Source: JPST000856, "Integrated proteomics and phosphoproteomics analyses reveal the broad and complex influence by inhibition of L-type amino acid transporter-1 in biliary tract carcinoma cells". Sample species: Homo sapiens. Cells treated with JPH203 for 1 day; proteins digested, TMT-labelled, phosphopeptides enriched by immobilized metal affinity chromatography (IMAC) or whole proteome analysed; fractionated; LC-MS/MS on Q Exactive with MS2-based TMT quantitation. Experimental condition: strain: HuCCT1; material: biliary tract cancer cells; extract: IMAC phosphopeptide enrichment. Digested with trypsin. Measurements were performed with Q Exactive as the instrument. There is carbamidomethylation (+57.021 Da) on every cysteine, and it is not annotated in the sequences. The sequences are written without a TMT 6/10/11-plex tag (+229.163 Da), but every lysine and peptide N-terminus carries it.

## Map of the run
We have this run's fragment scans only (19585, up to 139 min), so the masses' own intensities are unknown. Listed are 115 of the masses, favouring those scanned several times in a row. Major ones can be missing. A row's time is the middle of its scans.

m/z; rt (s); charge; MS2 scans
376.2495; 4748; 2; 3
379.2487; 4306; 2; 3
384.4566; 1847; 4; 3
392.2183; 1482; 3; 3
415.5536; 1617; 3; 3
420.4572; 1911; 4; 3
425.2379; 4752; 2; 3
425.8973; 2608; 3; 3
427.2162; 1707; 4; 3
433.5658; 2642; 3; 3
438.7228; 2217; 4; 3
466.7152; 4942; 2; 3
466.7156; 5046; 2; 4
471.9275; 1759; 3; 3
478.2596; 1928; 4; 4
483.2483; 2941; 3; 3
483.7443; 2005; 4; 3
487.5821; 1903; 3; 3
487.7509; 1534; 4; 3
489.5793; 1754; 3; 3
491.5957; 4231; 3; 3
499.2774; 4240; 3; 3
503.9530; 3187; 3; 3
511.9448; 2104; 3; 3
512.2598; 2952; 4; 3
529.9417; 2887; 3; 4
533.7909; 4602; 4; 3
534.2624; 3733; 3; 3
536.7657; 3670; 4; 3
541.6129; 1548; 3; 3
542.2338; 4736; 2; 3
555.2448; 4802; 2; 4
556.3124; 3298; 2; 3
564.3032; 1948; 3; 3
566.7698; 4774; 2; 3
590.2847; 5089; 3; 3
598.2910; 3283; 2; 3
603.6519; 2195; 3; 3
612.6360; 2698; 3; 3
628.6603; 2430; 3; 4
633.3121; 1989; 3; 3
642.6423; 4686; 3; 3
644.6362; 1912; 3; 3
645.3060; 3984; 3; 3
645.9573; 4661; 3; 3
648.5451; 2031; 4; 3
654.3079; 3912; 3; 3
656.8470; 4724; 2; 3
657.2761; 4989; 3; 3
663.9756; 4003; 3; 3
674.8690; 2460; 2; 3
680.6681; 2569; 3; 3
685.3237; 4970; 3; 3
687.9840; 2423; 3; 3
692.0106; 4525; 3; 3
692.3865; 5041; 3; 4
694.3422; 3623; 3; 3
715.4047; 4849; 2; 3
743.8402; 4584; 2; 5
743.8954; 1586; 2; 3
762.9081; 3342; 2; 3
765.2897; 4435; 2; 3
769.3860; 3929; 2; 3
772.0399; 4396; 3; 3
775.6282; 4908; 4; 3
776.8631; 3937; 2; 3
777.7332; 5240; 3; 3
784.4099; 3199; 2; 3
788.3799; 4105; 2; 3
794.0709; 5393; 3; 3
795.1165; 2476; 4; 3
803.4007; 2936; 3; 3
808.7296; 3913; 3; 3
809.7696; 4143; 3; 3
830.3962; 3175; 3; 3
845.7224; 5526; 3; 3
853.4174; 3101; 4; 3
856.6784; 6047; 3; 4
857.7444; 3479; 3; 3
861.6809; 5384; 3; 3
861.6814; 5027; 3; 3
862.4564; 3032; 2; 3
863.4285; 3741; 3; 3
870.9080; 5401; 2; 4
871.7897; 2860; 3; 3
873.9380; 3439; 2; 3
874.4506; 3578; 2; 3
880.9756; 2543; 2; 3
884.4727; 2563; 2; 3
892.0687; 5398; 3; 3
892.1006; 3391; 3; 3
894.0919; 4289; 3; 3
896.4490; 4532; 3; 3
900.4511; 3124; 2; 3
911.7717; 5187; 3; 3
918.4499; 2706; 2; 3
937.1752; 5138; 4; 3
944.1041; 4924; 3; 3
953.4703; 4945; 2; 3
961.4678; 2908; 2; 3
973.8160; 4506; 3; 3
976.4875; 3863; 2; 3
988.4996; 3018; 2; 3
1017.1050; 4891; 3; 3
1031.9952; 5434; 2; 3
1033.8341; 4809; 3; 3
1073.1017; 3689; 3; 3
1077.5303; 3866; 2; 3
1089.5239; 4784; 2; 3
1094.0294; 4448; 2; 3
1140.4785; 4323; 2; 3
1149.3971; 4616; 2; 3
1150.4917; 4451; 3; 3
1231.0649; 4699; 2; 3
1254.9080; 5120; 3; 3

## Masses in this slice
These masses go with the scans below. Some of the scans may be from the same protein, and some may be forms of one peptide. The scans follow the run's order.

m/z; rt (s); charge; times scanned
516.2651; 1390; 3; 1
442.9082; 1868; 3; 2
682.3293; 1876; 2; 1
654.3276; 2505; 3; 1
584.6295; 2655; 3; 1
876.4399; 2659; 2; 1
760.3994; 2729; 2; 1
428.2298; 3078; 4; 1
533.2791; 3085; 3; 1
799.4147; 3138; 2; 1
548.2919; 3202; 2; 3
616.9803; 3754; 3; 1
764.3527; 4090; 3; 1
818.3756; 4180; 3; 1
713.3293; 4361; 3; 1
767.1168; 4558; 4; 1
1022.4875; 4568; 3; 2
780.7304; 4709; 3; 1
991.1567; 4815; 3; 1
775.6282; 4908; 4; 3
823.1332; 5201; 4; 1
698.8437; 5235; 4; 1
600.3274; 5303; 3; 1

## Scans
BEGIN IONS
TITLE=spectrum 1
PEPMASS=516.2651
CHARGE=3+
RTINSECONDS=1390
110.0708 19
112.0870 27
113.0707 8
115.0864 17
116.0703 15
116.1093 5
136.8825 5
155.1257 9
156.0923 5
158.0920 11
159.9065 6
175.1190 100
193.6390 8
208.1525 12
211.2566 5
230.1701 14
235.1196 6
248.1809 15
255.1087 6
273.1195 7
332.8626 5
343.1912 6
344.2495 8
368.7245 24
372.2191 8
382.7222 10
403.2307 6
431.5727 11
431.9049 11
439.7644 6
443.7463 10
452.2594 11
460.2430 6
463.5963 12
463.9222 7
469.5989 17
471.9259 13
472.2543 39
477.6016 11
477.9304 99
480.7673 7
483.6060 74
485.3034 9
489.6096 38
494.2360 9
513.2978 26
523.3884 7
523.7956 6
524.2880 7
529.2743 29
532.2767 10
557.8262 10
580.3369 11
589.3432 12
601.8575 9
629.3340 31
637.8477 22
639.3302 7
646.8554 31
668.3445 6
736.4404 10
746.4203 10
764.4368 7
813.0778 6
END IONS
Fragment matches: 110.0708 -> imm. H | 112.0870 -> imm. R-NH3 | 158.0920 -> y1-NH3 | 175.1190 -> y1 | 193.6390 -> b1^2 | 230.1701 -> whole tag | 235.1196 -> int PH | 273.1195 -> y2-NH3 | 343.1912 -> y6-H3PO4^2 | 382.7222 -> b5^2 | 403.2307 -> y3 | 452.2594 -> b6-NH3^2 | 460.2430 -> y8-H3PO4^2 | 472.2543 -> y4-H3PO4 | 480.7673 -> b7-NH3^2 | 483.6060 -> parent-H3PO4^3 | 513.2978 -> b3-NH3 | 523.7956 -> b8-H3PO4^2 | 529.2743 -> y5-H3PO4 | 532.2767 -> y10-H3PO4^2 | 580.3369 -> b9-H3PO4^2 | 637.8477 -> b10-H3PO4^2 | 736.4404 -> a5 | 746.4203 -> b5-H2O | 764.4368 -> b5
Candidate: RGSPHRGS[Phospho]LDR, 99%
Source protein: Protein Daple (CCDC88C, Q9P219)

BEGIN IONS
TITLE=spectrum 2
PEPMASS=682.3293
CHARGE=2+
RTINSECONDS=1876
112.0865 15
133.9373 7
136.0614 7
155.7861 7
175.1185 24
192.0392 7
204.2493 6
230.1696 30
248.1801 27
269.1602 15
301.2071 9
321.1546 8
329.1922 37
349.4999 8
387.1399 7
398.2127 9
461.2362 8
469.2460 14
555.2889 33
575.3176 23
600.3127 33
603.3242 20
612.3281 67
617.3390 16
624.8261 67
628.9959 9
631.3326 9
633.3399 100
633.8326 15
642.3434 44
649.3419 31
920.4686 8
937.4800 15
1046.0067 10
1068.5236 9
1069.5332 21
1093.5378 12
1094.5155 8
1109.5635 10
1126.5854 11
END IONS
Fragment matches: 112.0865 -> imm. R-NH3 | 175.1185 -> y1 | 230.1696 -> whole tag | 301.2071 -> b1 | 329.1922 -> y3 | 398.2127 -> y4-H3PO4 | 461.2362 -> b2 | 469.2460 -> b7-H3PO4^2 | 600.3127 -> b3-NH3 | 617.3390 -> b3 | 633.3399 -> parent-H3PO4^2 | 649.3419 -> y7-H3PO4 | 937.4800 -> b7-H3PO4
Candidate: ACRPPGS[Phospho]PGR, 99%
Source protein: Protein phosphatase 1 regulatory subunit 3D (PPP1R3D, O95685)

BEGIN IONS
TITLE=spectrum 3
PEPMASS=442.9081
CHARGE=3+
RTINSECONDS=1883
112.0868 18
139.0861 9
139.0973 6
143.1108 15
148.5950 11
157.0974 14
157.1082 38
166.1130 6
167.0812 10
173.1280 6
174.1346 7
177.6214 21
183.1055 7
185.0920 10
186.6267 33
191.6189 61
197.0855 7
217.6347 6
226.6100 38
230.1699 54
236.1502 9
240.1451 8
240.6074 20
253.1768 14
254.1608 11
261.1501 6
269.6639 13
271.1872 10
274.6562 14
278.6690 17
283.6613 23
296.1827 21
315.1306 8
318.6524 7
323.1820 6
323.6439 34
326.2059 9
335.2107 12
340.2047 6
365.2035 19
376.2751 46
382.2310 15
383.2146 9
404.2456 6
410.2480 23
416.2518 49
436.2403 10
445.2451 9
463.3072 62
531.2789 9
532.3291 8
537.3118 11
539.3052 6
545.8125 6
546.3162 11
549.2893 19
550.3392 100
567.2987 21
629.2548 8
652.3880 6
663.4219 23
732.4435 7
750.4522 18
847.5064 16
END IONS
Fragment matches: 230.1699 -> whole tag | 376.2751 -> y1 | 463.3072 -> y2 | 546.3162 -> b3
Candidate: TNTM[Oxidation]NGSK, 90%
Source protein: Protein enabled homolog (ENAH, Q8N8S7)

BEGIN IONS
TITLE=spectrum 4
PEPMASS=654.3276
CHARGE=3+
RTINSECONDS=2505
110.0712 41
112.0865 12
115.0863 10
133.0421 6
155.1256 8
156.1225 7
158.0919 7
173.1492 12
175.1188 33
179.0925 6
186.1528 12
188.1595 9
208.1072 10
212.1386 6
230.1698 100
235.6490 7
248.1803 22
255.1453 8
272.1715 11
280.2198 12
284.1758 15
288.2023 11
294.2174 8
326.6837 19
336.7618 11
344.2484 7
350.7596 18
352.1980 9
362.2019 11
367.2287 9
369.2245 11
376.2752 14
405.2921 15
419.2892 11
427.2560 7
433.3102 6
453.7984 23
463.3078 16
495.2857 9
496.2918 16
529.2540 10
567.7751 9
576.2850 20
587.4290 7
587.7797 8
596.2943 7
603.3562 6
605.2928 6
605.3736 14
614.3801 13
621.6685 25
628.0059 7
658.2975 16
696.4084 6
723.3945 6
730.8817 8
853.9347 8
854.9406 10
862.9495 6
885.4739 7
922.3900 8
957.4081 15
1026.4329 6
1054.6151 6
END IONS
Fragment matches: 110.0712 -> imm. H | 112.0865 -> imm. R-NH3 | 133.0421 -> imm. C(cam) | 158.0919 -> y1-NH3 | 175.1188 -> y1 | 230.1698 -> whole tag | 255.1453 -> y2-NH3 | 272.1715 -> y2 | 294.2174 -> b1^2 | 350.7596 -> b2^2 | 352.1980 -> y3-NH3 | 369.2245 -> y3 | 419.2892 -> b3^2 | 453.7984 -> b4-H2O^2 | 529.2540 -> y4 | 587.4290 -> b1 | 603.3562 -> b7-H3PO4^2 | 621.6685 -> parent-H3PO4^3 | 658.2975 -> y5 | 1026.4329 -> y9-H3PO4
Candidate: KLHSPS[Phospho]DQ[Deamidated]CPPR, 65%; KLHS[Phospho]PSDQCPPR selected as M+1, 25%
Source protein: Zinc finger protein 408 (ZNF408, Q9H9D4)

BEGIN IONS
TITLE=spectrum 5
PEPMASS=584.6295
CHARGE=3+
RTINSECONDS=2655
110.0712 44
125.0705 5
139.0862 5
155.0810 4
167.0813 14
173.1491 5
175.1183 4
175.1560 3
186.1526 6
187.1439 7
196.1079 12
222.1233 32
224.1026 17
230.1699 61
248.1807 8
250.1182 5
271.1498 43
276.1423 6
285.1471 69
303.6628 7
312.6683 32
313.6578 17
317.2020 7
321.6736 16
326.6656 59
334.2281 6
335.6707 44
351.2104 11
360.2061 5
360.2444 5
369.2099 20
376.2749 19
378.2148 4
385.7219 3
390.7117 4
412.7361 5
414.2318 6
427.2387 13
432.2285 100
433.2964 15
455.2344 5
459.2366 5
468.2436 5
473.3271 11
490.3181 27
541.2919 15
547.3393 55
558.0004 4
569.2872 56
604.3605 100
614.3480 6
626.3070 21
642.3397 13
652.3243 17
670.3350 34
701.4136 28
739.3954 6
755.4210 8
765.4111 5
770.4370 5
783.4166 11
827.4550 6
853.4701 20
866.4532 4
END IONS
Fragment matches: 110.0712 -> imm. H | 155.0810 -> int PG | 230.1699 -> whole tag | 276.1423 -> b3-H2O^2 | 285.1471 -> b3^2 | 317.2020 -> b1 | 326.6656 -> b4-H2O^2 | 335.6707 -> b4^2 | 351.2104 -> y6^2 | 376.2749 -> y1 | 385.7219 -> y7-H3PO4^2 | 432.2285 -> b2 | 433.2964 -> y2 | 490.3181 -> y3 | 541.2919 -> a3 | 547.3393 -> y4 | 569.2872 -> b3 | 604.3605 -> y5 | 642.3397 -> a4 | 652.3243 -> b4-H2O | 670.3350 -> b4 | 701.4136 -> y6 | 755.4210 -> a5 | 765.4111 -> b5-H2O | 770.4370 -> y7-H3PO4 | 783.4166 -> b5 | 866.4532 -> b6-H2O
Candidate: SDHTLTS[Phospho]PGGGGK, 95%
Source protein: Nuclear receptor corepressor 2 (NCOR2, Q9Y618)

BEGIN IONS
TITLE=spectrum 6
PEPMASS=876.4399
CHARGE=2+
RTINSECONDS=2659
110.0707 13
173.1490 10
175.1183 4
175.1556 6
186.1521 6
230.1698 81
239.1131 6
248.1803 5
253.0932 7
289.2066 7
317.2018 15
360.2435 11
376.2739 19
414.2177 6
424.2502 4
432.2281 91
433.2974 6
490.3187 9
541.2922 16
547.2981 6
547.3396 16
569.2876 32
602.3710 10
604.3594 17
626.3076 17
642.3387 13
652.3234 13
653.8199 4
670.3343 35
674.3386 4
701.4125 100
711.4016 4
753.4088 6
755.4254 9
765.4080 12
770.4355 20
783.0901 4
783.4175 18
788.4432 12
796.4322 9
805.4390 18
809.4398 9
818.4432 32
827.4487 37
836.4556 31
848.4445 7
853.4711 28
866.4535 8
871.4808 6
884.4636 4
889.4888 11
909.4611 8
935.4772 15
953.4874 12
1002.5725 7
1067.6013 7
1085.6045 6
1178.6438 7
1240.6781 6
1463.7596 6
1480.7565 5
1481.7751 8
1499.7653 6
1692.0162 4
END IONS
Same neutral mass as scan 5, at another charge and at about the same time. Recurring here: scan 5's b4, b5, y1, y2, y3, y4, y5 and y6.
Fragment matches: 110.0707 -> imm. H | 230.1698 -> whole tag | 239.1131 -> int HT | 253.0932 -> int DH | 289.2066 -> a1 | 317.2018 -> b1 | 376.2739 -> y1 | 414.2177 -> b2-H2O | 432.2281 -> b2 | 433.2974 -> y2 | 490.3187 -> y3 | 541.2922 -> a3 | 547.3396 -> y4 | 569.2876 -> b3 | 604.3594 -> y5 | 642.3387 -> a4 | 652.3234 -> b4-H2O | 670.3343 -> b4 | 701.4125 -> y6 | 755.4254 -> a5 | 765.4080 -> b5-H2O | 770.4355 -> y7-H3PO4 | 783.4175 -> b5 | 827.4487 -> parent-H3PO4^2 | 866.4535 -> b6-H2O | 871.4808 -> y8-H3PO4 | 884.4636 -> b6 | 953.4874 -> b7-H3PO4 | 1085.6045 -> y10-H3PO4
Candidate: SDHTLTS[Phospho]PGGGGK, 90%; SDHTLT[Phospho]SPGGGGK, 5%
The site of the modification is ambiguous.
Source protein: Nuclear receptor corepressor 2 (NCOR2, Q9Y618)

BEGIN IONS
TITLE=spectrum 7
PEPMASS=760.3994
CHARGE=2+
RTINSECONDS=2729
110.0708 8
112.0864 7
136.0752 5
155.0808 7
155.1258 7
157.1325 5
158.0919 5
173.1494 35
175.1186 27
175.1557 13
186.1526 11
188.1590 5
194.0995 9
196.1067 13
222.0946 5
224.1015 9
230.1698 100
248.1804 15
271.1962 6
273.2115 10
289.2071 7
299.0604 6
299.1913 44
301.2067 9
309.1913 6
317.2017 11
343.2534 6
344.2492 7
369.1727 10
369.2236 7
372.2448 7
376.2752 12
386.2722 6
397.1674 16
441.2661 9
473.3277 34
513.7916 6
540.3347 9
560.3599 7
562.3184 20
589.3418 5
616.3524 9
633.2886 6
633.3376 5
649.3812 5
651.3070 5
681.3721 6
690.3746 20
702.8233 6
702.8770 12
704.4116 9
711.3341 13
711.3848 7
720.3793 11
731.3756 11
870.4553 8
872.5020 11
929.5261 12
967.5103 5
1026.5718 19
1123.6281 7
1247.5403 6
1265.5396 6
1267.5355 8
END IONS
Fragment matches: 230.1698 -> whole tag | 369.1727 -> a1 | 376.2752 -> y1 | 397.1674 -> b1 | 473.3277 -> y2 | 513.7916 -> y9^2 | 560.3599 -> y3 | 562.3184 -> y10^2 | 704.4116 -> y5 | 872.5020 -> y7 | 929.5261 -> y8 | 1026.5718 -> y9 | 1123.6281 -> y10
Candidate: S[Phospho]PPGPAGSSPK, 99%
Source protein: Zinc finger protein 408 (ZNF408, Q9H9D4)

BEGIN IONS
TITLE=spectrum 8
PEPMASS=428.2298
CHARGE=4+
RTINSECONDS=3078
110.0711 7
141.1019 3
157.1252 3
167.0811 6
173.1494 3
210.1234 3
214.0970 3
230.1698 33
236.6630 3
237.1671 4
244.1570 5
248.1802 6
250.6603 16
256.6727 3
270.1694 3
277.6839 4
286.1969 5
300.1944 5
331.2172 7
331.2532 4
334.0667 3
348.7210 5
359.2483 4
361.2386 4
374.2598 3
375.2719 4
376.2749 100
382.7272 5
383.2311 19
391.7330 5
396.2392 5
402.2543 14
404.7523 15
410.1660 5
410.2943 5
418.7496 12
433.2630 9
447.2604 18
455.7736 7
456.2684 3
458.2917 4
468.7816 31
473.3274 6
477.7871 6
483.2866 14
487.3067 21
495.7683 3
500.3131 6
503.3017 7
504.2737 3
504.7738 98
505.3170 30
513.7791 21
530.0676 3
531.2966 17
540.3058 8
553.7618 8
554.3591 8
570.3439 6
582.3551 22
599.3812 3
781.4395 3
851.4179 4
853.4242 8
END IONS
Fragment matches: 230.1698 -> whole tag | 244.1570 -> y2-H2O^2 | 250.6603 -> b2^2 | 300.1944 -> b3^2 | 348.7210 -> b4^2 | 359.2483 -> y1-NH3 | 376.2749 -> y1 | 383.2311 -> b5-H3PO4^2 | 418.7496 -> b6-H3PO4^2 | 447.2604 -> b7-H3PO4^2 | 483.2866 -> b2-NH3 | 487.3067 -> y2-H2O | 500.3131 -> b2 | 504.7738 -> b8-H3PO4^2 | 505.3170 -> y2 | 553.7618 -> b8^2 | 582.3551 -> b3-NH3 | 599.3812 -> b3
Candidate: NRVPS[Phospho]AGDVEK, 99%
Source protein: Mitochondrial import receptor subunit TOM34 (TOMM34, Q15785)

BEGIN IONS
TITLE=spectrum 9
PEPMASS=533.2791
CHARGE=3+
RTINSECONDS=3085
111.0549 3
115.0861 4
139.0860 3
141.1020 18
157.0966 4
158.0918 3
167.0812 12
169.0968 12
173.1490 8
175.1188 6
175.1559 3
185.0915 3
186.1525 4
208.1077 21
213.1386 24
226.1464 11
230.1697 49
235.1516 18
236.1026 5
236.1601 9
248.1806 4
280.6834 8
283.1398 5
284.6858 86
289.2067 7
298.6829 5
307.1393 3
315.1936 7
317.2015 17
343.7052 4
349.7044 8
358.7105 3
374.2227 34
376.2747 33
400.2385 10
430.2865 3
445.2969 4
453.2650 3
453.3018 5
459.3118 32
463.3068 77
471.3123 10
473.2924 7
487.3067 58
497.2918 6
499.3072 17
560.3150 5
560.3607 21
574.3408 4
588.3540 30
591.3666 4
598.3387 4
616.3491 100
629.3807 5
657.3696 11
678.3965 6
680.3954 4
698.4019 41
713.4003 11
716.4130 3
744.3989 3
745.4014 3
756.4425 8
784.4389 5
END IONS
Fragment matches: 141.1020 -> int PA-CO | 157.0966 -> int PS-CO | 167.0812 -> int PS-H2O | 169.0968 -> int PA | 185.0915 -> int PS | 230.1697 -> whole tag | 280.6834 -> y3^2 | 289.2067 -> a1 | 315.1936 -> y4-H3PO4^2 | 317.2015 -> b1 | 358.7105 -> y5-H3PO4^2 | 374.2227 -> b2 | 376.2747 -> y1 | 445.2969 -> y2-H2O | 459.3118 -> a3 | 463.3068 -> y2 | 487.3067 -> b3 | 560.3607 -> y3 | 588.3540 -> a4 | 598.3387 -> b4-H2O | 616.3491 -> b4 | 629.3807 -> y4-H3PO4 | 713.4003 -> b5 | 716.4130 -> y5-H3PO4 | 756.4425 -> a6 | 784.4389 -> b6
Candidate: SGLEPASS[Phospho]PSK, 98%
Source protein: Nuclear receptor corepressor 2 (NCOR2, Q9Y618)

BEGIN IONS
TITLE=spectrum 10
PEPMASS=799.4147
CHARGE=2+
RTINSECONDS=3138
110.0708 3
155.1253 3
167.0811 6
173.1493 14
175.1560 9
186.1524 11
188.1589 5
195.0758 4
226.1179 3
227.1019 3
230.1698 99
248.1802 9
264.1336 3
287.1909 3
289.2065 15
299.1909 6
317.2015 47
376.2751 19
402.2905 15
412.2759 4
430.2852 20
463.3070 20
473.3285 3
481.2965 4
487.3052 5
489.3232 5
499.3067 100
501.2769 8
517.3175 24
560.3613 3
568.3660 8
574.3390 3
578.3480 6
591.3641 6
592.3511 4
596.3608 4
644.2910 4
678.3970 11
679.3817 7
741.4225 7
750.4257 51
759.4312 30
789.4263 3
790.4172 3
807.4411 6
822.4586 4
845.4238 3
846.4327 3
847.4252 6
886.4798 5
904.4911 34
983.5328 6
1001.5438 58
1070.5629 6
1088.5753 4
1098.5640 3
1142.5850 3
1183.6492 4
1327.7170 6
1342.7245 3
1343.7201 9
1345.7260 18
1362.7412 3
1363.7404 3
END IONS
Fragment matches: 230.1698 -> whole tag | 289.2065 -> a1 | 317.2015 -> b1 | 376.2751 -> y1 | 402.2905 -> a2 | 412.2759 -> b2-H2O | 430.2852 -> b2 | 463.3070 -> y2 | 487.3052 -> b3 | 560.3613 -> y3 | 750.4257 -> parent-H3PO4^2 | 1070.5629 -> y9-H3PO4 | 1183.6492 -> y10-H3PO4
Candidate: SLGEPAS[Phospho]SPSK, 55%; SGLEPASS[Phospho]PSK, 5%; SGLEPAS[Phospho]SPSK, 5%

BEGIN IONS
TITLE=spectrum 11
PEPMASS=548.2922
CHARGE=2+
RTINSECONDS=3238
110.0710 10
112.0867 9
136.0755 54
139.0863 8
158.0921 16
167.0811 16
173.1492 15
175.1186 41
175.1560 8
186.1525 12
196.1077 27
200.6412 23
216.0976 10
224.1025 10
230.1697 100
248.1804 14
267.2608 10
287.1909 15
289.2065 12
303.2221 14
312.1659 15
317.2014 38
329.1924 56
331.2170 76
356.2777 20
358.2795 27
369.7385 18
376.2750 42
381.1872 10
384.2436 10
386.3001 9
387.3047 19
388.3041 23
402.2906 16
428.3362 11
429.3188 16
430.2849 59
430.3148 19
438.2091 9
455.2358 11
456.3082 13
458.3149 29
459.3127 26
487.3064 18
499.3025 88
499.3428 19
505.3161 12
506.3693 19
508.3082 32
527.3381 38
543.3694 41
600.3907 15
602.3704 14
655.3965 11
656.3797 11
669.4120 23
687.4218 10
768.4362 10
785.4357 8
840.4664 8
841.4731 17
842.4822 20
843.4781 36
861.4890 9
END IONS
Fragment matches: 112.0867 -> imm. R-NH3 | 158.0921 -> y1-NH3 | 175.1186 -> y1 | 230.1697 -> whole tag | 289.2065 -> a1 | 312.1659 -> y3-NH3 | 317.2014 -> b1 | 329.1924 -> y3 | 381.1872 -> y7-H2O^2 | 402.2906 -> a2 | 430.2849 -> b2 | 455.2358 -> y5-H3PO4 | 499.3025 -> parent-H3PO4^2 | 543.3694 -> b3 | 600.3907 -> b4 | 669.4120 -> b5-H3PO4
Candidate: SLIGS[Phospho]PGR, 99%
Source protein: Nuclear receptor corepressor 2 (NCOR2, Q9Y618)

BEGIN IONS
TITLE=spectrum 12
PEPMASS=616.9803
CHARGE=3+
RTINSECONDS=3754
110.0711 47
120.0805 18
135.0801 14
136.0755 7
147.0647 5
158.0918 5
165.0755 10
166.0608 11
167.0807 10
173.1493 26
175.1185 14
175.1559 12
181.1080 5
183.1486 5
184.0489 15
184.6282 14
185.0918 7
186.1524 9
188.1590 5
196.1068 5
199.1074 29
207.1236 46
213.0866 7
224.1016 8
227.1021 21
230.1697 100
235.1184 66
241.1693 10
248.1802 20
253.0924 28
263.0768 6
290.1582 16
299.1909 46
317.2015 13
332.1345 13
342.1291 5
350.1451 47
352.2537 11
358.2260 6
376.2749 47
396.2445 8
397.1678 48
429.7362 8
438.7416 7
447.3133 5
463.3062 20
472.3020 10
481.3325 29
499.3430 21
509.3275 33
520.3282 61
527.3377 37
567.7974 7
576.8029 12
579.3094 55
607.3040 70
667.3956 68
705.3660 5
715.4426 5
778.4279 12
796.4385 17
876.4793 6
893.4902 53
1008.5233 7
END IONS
Fragment matches: 110.0711 -> imm. H | 120.0805 -> imm. F | 185.0918 -> int DP-CO | 199.1074 -> int PE-CO | 207.1236 -> int PH-CO | 213.0866 -> int DP | 227.1021 -> int PE | 230.1697 -> whole tag | 235.1184 -> int PH | 253.0924 -> int HD | 342.1291 -> int DPE | 350.1451 -> int PHD | 376.2749 -> y1 | 396.2445 -> b2-H3PO4 | 397.1678 -> b1 | 429.7362 -> b6-H3PO4^2 | 463.3062 -> y2 | 509.3275 -> b3-H3PO4 | 520.3282 -> y3 | 579.3094 -> a3 | 607.3040 -> b3 | 667.3956 -> y4 | 778.4279 -> y5-H2O | 796.4385 -> y5 | 893.4902 -> y6 | 1008.5233 -> y7
Candidate: S[Phospho]PIPHDPEFGSK, 99%
Source protein: Forkhead box protein K1 (FOXK1, P85037)

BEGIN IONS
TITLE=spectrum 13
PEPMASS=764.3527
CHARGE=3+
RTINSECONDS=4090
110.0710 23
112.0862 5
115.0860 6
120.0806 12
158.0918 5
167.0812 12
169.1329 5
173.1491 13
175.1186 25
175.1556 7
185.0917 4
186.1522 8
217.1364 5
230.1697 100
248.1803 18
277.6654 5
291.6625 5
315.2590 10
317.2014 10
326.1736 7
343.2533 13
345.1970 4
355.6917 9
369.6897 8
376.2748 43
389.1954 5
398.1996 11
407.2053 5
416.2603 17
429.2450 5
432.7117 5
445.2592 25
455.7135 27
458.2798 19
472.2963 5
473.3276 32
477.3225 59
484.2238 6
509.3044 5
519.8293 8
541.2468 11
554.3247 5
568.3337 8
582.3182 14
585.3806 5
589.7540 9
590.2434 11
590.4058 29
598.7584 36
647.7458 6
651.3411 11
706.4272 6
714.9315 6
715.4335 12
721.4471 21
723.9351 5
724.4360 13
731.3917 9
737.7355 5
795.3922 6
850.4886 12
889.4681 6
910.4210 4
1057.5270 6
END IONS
Fragment matches: 110.0710 -> imm. H | 120.0806 -> imm. F | 230.1697 -> whole tag | 291.6625 -> b3^2 | 317.2014 -> b1 | 326.1736 -> b4-H3PO4^2 | 369.6897 -> b5-H3PO4^2 | 376.2748 -> y1 | 398.1996 -> b6-H3PO4^2 | 445.2592 -> b2 | 455.7135 -> b7-H3PO4^2 | 477.3225 -> y2 | 484.2238 -> b8-H3PO4^2 | 541.2468 -> b9-H3PO4^2 | 554.3247 -> a3 | 582.3182 -> b3 | 590.4058 -> y3 | 598.7584 -> b10-H3PO4^2 | 647.7458 -> b10^2 | 651.3411 -> b4-H3PO4 | 721.4471 -> y4 | 795.3922 -> b6-H3PO4 | 850.4886 -> y5 | 910.4210 -> b7-H3PO4
Candidate: SQHS[Phospho]SGN[Deamidated]GNDFEMITK, 90%
Source protein: Translocation protein SEC62 (SEC62, Q99442)

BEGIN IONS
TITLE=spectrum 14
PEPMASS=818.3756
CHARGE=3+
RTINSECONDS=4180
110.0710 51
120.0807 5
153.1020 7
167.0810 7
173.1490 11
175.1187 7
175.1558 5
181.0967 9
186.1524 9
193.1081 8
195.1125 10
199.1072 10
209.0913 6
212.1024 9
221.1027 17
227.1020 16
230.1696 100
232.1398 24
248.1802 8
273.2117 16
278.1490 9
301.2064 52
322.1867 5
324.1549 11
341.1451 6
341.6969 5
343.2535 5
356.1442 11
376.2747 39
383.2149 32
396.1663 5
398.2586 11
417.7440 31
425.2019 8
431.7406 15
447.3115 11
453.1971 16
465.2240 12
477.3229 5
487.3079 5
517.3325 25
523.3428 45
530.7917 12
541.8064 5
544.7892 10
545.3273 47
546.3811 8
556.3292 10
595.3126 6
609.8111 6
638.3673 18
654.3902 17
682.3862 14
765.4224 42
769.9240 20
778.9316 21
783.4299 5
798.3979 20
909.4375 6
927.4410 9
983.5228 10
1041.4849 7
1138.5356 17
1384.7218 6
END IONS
Fragment matches: 110.0710 -> imm. H | 120.0807 -> imm. F | 195.1125 -> int PP | 199.1072 -> int PE-CO | 209.0913 -> int PE-H2O | 212.1024 -> int PN | 227.1020 -> int PE | 230.1696 -> whole tag | 273.2117 -> a1 | 301.2064 -> b1 | 324.1549 -> int PPE | 341.1451 -> int EPN | 341.6969 -> b4^2 | 356.1442 -> int PEE | 376.2747 -> y1 | 383.2149 -> b5-H3PO4^2 | 398.2586 -> b2 | 431.7406 -> b6-H3PO4^2 | 453.1971 -> int PPEE | 517.3325 -> a3 | 523.3428 -> y2 | 544.7892 -> b8-H3PO4^2 | 545.3273 -> b3 | 638.3673 -> y3 | 654.3902 -> a4 | 682.3862 -> b4 | 765.4224 -> b5-H3PO4 | 798.3979 -> y4 | 909.4375 -> y5-H2O | 927.4410 -> y5 | 1041.4849 -> y6 | 1138.5356 -> y7
Candidate: APFHT[Phospho]PPEEPNECDFK, 90%
Source protein: Protein DBF4 homolog A (DBF4, Q9UBU7)

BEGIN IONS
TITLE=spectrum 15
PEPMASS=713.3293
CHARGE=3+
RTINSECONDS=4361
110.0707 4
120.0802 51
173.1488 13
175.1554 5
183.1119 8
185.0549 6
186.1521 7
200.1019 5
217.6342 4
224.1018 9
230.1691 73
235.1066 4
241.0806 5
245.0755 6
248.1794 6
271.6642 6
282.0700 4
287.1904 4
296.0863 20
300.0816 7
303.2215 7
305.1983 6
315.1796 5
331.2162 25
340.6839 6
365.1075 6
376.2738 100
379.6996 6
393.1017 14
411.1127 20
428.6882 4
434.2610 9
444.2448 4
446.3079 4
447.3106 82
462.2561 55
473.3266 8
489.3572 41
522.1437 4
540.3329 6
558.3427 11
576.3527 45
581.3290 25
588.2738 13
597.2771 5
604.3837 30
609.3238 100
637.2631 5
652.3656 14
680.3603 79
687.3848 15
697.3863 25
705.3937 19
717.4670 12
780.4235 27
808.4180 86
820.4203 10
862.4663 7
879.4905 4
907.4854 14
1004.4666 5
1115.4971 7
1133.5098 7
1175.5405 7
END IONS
Fragment matches: 120.0802 -> imm. F | 200.1019 -> int AQ | 230.1691 -> whole tag | 245.0755 -> int DE | 303.2215 -> a1 | 331.2162 -> b1 | 376.2738 -> y1 | 434.2610 -> a2 | 444.2448 -> b2-H2O | 447.3106 -> y2 | 462.2561 -> b2 | 558.3427 -> y3-H2O | 576.3527 -> y3 | 581.3290 -> a3 | 609.3238 -> b3 | 652.3656 -> a4 | 680.3603 -> b4 | 687.3848 -> y4-H2O | 705.3937 -> y4 | 780.4235 -> a5 | 808.4180 -> b5 | 820.4203 -> y5 | 879.4905 -> a6 | 907.4854 -> b6 | 1004.4666 -> y7-H3PO4 | 1133.5098 -> y8-H3PO4
Candidate: TMFAQVES[Phospho]DDEEAK, 99%
Source protein: WD repeat-containing protein 70 (WDR70, Q9NW82)

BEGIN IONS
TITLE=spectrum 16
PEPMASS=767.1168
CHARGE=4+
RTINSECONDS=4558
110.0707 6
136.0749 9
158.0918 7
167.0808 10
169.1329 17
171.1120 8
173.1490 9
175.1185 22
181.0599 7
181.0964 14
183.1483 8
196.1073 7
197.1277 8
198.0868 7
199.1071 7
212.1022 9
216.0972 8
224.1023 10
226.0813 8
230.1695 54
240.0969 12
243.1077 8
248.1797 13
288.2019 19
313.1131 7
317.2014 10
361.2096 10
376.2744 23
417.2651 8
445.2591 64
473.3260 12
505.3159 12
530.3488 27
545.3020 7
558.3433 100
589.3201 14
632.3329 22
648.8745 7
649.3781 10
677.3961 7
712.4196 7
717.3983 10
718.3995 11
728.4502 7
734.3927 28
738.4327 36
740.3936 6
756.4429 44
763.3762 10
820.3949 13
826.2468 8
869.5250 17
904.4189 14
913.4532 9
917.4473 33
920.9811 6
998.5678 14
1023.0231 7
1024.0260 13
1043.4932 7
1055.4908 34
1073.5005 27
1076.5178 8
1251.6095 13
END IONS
Fragment matches: 158.0918 -> y1-NH3 | 169.1329 -> int PV-CO | 171.1120 -> int PT-CO | 175.1185 -> y1 | 181.0964 -> int PT-H2O | 197.1277 -> int PV | 198.0868 -> int SQ-H2O | 199.1071 -> int PT | 212.1022 -> int NP | 216.0972 -> int SQ | 230.1695 -> whole tag | 243.1077 -> int QN | 288.2019 -> y2 | 317.2014 -> b1 | 417.2651 -> a2 | 445.2591 -> b2 | 530.3488 -> a3 | 545.3020 -> y4 | 558.3433 -> b3 | 632.3329 -> y5 | 728.4502 -> a5 | 738.4327 -> b5-H2O | 756.4429 -> b5 | 763.3762 -> y6 | 820.3949 -> y7 | 869.5250 -> b6 | 917.4473 -> y8 | 998.5678 -> b7 | 1073.5005 -> y10-H3PO4
Candidate: SQLPTLEQDGGTQNPVSS[Phospho]PGMSQELR, 80%; SQLPTLEQDGGTQNPVS[Phospho]SPGMSQELR, 15%
The site of the modification is ambiguous.
Source protein: Transcriptional coactivator YAP1 (YAP1, P46937)

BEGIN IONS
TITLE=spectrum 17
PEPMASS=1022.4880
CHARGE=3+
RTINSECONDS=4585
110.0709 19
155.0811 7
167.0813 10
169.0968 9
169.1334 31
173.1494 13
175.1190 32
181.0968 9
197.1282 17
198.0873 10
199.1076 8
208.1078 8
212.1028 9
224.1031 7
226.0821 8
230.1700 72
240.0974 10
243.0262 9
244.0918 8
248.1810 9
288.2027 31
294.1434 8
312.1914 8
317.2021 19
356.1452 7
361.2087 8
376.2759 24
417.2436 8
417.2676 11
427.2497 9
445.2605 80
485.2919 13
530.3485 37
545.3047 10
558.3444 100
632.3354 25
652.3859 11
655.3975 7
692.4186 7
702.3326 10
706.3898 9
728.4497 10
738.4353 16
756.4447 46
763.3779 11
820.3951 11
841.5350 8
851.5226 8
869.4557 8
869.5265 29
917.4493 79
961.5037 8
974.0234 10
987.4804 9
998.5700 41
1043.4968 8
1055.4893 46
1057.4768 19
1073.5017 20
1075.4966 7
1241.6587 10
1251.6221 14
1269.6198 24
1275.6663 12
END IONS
Fragment matches: 155.0811 -> int PG | 169.1334 -> int PV-CO | 175.1190 -> y1 | 181.0968 -> int PT-H2O | 197.1282 -> int PV | 199.1076 -> int PT | 212.1028 -> int NP | 230.1700 -> whole tag | 244.0918 -> int QD | 288.2027 -> y2 | 312.1914 -> int LPT | 317.2021 -> b1 | 417.2436 -> y3 | 417.2676 -> a2 | 427.2497 -> b2-H2O | 445.2605 -> b2 | 530.3485 -> a3 | 545.3047 -> y4 | 558.3444 -> b3 | 632.3354 -> y5 | 655.3975 -> b4 | 728.4497 -> a5 | 738.4353 -> b5-H2O | 756.4447 -> b5 | 763.3779 -> y6 | 820.3951 -> y7 | 841.5350 -> a6 | 851.5226 -> b6-H2O | 869.5265 -> b6 | 917.4493 -> y8 | 998.5700 -> b7 | 1073.5017 -> y10-H3PO4 | 1241.6587 -> b9 | 1269.6198 -> y12-H3PO4
Candidate: SQLPTLEQDGGTQNPVSS[Phospho]PGMSQELR, 80%; SQLPTLEQDGGTQNPVS[Phospho]SPGMSQELR, 15%
The site of the modification is ambiguous.
Source protein: Transcriptional coactivator YAP1 (YAP1, P46937)

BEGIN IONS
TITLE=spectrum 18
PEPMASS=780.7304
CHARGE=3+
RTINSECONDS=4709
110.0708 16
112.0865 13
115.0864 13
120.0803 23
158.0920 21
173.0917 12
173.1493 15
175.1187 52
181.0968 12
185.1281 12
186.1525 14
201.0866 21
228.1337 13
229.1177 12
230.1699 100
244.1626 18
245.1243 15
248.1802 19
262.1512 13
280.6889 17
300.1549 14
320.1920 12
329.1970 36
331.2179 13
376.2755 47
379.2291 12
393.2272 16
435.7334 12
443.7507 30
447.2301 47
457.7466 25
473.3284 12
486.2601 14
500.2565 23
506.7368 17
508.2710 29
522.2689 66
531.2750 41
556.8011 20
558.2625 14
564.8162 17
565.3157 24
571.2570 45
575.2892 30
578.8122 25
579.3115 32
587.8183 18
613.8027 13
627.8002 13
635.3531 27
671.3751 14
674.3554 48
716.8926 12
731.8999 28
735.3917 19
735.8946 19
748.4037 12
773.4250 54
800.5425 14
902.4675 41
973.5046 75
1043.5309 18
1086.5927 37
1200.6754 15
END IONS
Fragment matches: 112.0865 -> imm. R-NH3 | 158.0920 -> y1-NH3 | 173.0917 -> int AE-CO | 175.1187 -> y1 | 185.1281 -> int LA | 201.0866 -> int AE | 228.1337 -> int VQ | 229.1177 -> int EV | 230.1699 -> whole tag | 244.1626 -> b2^2 | 245.1243 -> y2-NH3 | 262.1512 -> y2 | 300.1549 -> int AEV | 329.1970 -> b4-H3PO4^2 | 331.2179 -> b1 | 393.2272 -> b5-H3PO4^2 | 447.2301 -> y4 | 457.7466 -> b6-H3PO4^2 | 506.7368 -> b6^2 | 522.2689 -> b7-H3PO4^2 | 558.2625 -> y5-NH3 | 571.2570 -> b7^2 | 575.2892 -> y5 | 578.8122 -> b8-H3PO4^2 | 579.3115 -> b8-H3PO4^2 M+1 | 627.8002 -> b8^2 | 635.3531 -> b9-H3PO4^2 | 674.3554 -> y6 | 735.3917 -> b11-H3PO4^2 | 735.8946 -> b11-H3PO4^2 M+1 | 773.4250 -> y7 | 902.4675 -> y8 | 973.5046 -> y9 | 1043.5309 -> b7-H3PO4 | 1086.5927 -> y10
Candidate: TRTS[Phospho]QEELLAEVVQGQSR, 75%; TRT[Phospho]SQEELLAEVVQGQSR, 20%
The site of the modification is ambiguous.
Source protein: Zinc finger CCCH domain-containing protein 14 (ZC3H14, Q6PJT7)

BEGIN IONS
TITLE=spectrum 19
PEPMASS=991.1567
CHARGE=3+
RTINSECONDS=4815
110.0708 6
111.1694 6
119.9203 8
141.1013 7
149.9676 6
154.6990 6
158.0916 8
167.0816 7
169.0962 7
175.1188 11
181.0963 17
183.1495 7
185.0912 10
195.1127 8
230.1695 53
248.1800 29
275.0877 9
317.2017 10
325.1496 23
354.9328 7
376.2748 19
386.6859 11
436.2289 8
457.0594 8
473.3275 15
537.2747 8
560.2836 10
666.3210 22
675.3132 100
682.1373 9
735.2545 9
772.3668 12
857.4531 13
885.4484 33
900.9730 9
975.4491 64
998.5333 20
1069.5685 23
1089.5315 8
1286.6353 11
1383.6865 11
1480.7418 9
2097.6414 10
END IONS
Fragment matches: 141.1013 -> int AP-CO | 158.0916 -> y1-NH3 | 167.0816 -> int PS-H2O | 169.0962 -> int AP | 175.1188 -> y1 | 185.0912 -> int PS | 195.1127 -> int PP | 230.1695 -> whole tag | 317.2017 -> b1 | 325.1496 -> y6-NH3^2 | 436.2289 -> y4 | 537.2747 -> y5 | 560.2836 -> b3 | 666.3210 -> y6 | 675.3132 -> b4 | 772.3668 -> b5 | 857.4531 -> a6 | 885.4484 -> b6 | 975.4491 -> y9 | 998.5333 -> b7 | 1069.5685 -> b8 | 1286.6353 -> y12 | 1383.6865 -> y13 | 1480.7418 -> y14
Candidate: SNEDPILAPSGT[Phospho]PPPTIPPDETFGGR, 70%; SNEDPILAPS[Phospho]GTPPPTIPPDETFGGR, 30%
The site of the modification is ambiguous.
Source protein: Proline-, glutamic acid- and leucine-rich protein 1 (PELP1, Q8IZL8)

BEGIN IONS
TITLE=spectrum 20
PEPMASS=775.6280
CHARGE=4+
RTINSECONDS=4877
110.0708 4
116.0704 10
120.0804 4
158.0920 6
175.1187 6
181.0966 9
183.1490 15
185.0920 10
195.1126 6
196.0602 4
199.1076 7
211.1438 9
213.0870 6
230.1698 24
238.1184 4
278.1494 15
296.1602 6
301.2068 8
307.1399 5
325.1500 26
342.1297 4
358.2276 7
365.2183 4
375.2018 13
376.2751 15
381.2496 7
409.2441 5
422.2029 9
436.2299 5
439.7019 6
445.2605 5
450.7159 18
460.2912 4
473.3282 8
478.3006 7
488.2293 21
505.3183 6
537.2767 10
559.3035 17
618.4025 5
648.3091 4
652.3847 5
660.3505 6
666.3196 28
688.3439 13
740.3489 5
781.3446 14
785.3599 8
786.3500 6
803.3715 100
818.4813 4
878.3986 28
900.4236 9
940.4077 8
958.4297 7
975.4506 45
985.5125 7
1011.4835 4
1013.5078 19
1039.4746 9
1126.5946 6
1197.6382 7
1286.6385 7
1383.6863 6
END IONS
Fragment matches: 120.0804 -> imm. F | 158.0920 -> y1-NH3 | 175.1187 -> y1 | 181.0966 -> int PT-H2O | 183.1490 -> int PI-CO | 185.0920 -> int PS | 195.1126 -> int PP | 199.1076 -> int PT | 211.1438 -> int PI | 213.0870 -> int DP | 230.1698 -> whole tag | 278.1494 -> int PPT-H2O | 296.1602 -> int PPT | 301.2068 -> b1 | 325.1500 -> y6-NH3^2 | 342.1297 -> int EDP | 358.2276 -> b2 | 409.2441 -> int PPTI | 436.2299 -> y4 | 439.7019 -> y8^2 | 445.2605 -> b3 | 488.2293 -> y9^2 | 537.2767 -> y5 | 559.3035 -> b4 | 648.3091 -> y6-H2O | 660.3505 -> a5 | 666.3196 -> y6 | 688.3439 -> b5 | 781.3446 -> y7 | 785.3599 -> b6-H2O | 786.3500 -> b6-NH3 | 803.3715 -> b6 | 878.3986 -> y8 | 900.4236 -> b7 | 958.4297 -> y9-NH3 | 975.4506 -> y9 | 985.5125 -> a8 | 1013.5078 -> b8 | 1126.5946 -> b9 | 1197.6382 -> b10 | 1286.6385 -> y12 | 1383.6863 -> y13
Candidate: AGSNEDPILAPSGT[Phospho]PPPTIPPDETFGGR, 70%; AGSNEDPILAPS[Phospho]GTPPPTIPPDETFGGR, 25%
The site of the modification is ambiguous.
Source protein: Proline-, glutamic acid- and leucine-rich protein 1 (PELP1, Q8IZL8)

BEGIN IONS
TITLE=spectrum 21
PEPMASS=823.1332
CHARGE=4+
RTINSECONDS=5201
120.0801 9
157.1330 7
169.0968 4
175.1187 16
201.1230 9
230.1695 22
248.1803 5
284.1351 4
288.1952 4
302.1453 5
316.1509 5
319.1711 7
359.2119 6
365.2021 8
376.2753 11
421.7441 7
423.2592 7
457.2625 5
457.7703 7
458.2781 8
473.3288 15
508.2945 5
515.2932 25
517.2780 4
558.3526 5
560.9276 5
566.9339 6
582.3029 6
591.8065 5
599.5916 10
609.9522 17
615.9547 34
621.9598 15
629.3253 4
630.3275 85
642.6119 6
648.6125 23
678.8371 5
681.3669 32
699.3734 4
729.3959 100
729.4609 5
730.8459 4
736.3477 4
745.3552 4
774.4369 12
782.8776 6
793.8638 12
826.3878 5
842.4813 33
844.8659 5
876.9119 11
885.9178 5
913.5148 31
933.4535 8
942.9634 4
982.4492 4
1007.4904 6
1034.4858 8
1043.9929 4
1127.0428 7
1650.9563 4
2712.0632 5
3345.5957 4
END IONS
Fragment matches: 175.1187 -> y1 | 230.1695 -> whole tag | 302.1453 -> y3-NH3 | 319.1711 -> y3 | 359.2119 -> b1 | 458.2781 -> b2 | 630.3275 -> b4 | 681.3669 -> y7-H2O | 699.3734 -> y7 | 729.3959 -> b5 | 842.4813 -> b6 | 885.9178 -> y18-H3PO4^2 | 913.5148 -> b7 | 982.4492 -> y19-H2O^2
Candidate: EVGDVIALS[Phospho]DITS[Phospho]SGAADRSQEPSPVGSR, 15%; EVGDVIALS[Phospho]DIT[Phospho]SSGAADRSQEPSPVGSR, 10%; EVGDVIALS[Phospho]DITSSGAADRSQEPS[Phospho]PVGSR, 10%; EVGDVIALS[Phospho]DITSS[Phospho]GAADRSQEPSPVGSR, 10%
The site of the modification is ambiguous.
Source protein: Protein Aster-A (GRAMD1A, Q96CP6), if the peptide is right

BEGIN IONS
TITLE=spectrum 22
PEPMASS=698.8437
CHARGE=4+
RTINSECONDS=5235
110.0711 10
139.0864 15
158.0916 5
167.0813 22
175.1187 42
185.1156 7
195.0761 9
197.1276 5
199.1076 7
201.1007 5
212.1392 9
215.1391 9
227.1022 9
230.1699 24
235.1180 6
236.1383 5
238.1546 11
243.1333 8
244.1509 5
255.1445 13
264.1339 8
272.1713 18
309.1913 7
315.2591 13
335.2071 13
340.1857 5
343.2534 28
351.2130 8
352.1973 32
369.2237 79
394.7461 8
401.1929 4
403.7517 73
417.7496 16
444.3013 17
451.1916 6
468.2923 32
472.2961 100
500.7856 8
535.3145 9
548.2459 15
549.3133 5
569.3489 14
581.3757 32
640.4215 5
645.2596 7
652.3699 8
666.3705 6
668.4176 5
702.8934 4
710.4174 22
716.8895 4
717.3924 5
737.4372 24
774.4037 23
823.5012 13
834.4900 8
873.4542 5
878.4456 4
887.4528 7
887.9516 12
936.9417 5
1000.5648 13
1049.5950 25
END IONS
Fragment matches: 110.0711 -> imm. H | 158.0916 -> y1-NH3 | 175.1187 -> y1 | 185.1156 -> y3^2 | 197.1276 -> int PV | 199.1076 -> int EP-CO | 215.1391 -> int EL-CO | 227.1022 -> int EP | 230.1699 -> whole tag | 235.1180 -> int PH | 243.1333 -> int EL | 255.1445 -> y2-NH3 | 272.1713 -> y2 | 315.2591 -> a1 | 340.1857 -> int PEL | 343.2534 -> b1 | 351.2130 -> y3-H2O | 352.1973 -> y3-NH3 | 369.2237 -> y3 | 444.3013 -> a2 | 451.1916 -> int PHTD | 468.2923 -> y4 | 472.2961 -> b2 | 548.2459 -> int PPHTD | 569.3489 -> b3 | 581.3757 -> y5 | 640.4215 -> a4 | 668.4176 -> b4 | 710.4174 -> y6 | 737.4372 -> b5-H3PO4 | 823.5012 -> y7 | 834.4900 -> b6-H3PO4 | 1049.5950 -> y9
Candidate: LEPVS[Phospho]PPS[Phospho]PPHTDPELELVPPR, 80%; LEPVS[Phospho]PPSPPHT[Phospho]DPELELVPPR, 15%
The site of the modification is ambiguous.
Source protein: Nuclear receptor corepressor 2 (NCOR2, Q9Y618)

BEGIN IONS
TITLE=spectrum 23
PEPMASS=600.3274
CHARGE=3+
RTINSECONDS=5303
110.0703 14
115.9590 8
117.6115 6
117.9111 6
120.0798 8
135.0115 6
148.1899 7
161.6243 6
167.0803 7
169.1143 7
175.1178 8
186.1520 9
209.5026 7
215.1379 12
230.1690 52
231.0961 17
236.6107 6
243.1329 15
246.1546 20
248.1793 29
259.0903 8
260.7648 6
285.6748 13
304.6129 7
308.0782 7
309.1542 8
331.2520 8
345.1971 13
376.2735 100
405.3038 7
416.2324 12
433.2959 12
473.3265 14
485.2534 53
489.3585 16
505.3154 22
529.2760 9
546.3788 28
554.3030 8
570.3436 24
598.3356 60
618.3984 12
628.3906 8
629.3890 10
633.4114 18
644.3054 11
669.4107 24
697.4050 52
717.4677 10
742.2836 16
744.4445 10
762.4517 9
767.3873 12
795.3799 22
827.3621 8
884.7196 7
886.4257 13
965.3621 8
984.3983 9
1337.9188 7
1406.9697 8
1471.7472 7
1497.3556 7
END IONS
Fragment matches: 215.1379 -> int LE-CO | 230.1690 -> whole tag | 231.0961 -> int EE-CO | 243.1329 -> int LE | 259.0903 -> int EE | 345.1971 -> b1 | 376.2735 -> y1 | 416.2324 -> b2 | 485.2534 -> b3-H3PO4 | 489.3585 -> y2 | 546.3788 -> y3 | 598.3356 -> b4-H3PO4 | 633.4114 -> y4 | 697.4050 -> b5-H3PO4 | 744.4445 -> y5-H2O | 762.4517 -> y5 | 767.3873 -> a5 | 795.3799 -> b5
Candidate: DAS[Phospho]LVLEESGLK, 99%
Source protein: Protein Daple (CCDC88C, Q9P219)

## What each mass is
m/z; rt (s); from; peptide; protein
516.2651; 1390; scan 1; RGSPHRGS[Phospho]LDR; CCDC88C
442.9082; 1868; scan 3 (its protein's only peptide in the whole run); TNTM[Oxidation]NGSK; ENAH (rests on one peptide)
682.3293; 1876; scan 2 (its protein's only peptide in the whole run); ACRPPGS[Phospho]PGR; PPP1R3D (rests on one peptide)
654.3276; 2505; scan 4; KLHSPS[Phospho]DQ[Deamidated]CPPR (modification uncertain); ZNF408
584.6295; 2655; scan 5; SDHTLTS[Phospho]PGGGGK; NCOR2
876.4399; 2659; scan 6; SDHTLTS[Phospho]PGGGGK (site uncertain); NCOR2
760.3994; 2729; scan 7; S[Phospho]PPGPAGSSPK; ZNF408
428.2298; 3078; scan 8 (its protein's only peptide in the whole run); NRVPS[Phospho]AGDVEK; TOMM34 (rests on one peptide)
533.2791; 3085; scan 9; SGLEPASS[Phospho]PSK; NCOR2
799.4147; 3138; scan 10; SLGEPAS[Phospho]SPSK (uncertain); -
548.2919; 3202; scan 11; SLIGS[Phospho]PGR; NCOR2
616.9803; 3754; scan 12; S[Phospho]PIPHDPEFGSK; FOXK1
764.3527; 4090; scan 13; SQHS[Phospho]SGN[Deamidated]GNDFEMITK; SEC62
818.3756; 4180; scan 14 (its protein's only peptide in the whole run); APFHT[Phospho]PPEEPNECDFK; DBF4 (rests on one peptide)
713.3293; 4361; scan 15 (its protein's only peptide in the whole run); TMFAQVES[Phospho]DDEEAK; WDR70 (rests on one peptide)
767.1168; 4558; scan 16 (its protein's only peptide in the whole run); SQLPTLEQDGGTQNPVSS[Phospho]PGMSQELR (site uncertain); YAP1 (rests on one peptide)
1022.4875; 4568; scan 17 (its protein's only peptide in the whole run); SQLPTLEQDGGTQNPVSS[Phospho]PGMSQELR (site uncertain); YAP1 (rests on one peptide)
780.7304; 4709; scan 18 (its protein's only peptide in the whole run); TRTS[Phospho]QEELLAEVVQGQSR (site uncertain); ZC3H14 (rests on one peptide)
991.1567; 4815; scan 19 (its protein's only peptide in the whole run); SNEDPILAPSGT[Phospho]PPPTIPPDETFGGR (site uncertain); PELP1 (rests on one peptide)
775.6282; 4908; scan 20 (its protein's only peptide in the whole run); AGSNEDPILAPSGT[Phospho]PPPTIPPDETFGGR (site uncertain); PELP1 (rests on one peptide)
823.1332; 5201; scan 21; EVGDVIALS[Phospho]DITS[Phospho]SGAADRSQEPSPVGSR (only a guess); GRAMD1A, if the peptide is right
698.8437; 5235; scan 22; LEPVS[Phospho]PPS[Phospho]PPHTDPELELVPPR (site uncertain); NCOR2
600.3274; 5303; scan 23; DAS[Phospho]LVLEESGLK; CCDC88C

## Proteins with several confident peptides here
- Scans 1 and 23: 2 peptides of Protein Daple (CCDC88C, Q9P219). These scans cover residues 484-495 and 1489-1499 of its 2028 residues.
- Scans 4 and 7: 2 peptides of Zinc finger protein 408 (ZNF408, Q9H9D4). These scans cover residues 308-319 and 338-348 of its 720 residues.
- Scans 5, 6, 9, 11 and 22: 4 peptides of Nuclear receptor corepressor 2 (NCOR2, Q9Y618). These scans cover residues 145-166, 1475-1482, 1964-1974 and 2387-2399 of its 2514 residues.
- Scans 19 and 20: 2 peptides of Proline-, glutamic acid- and leucine-rich protein 1 (PELP1, Q8IZL8). These scans cover residues 732-759 of its 1130 residues.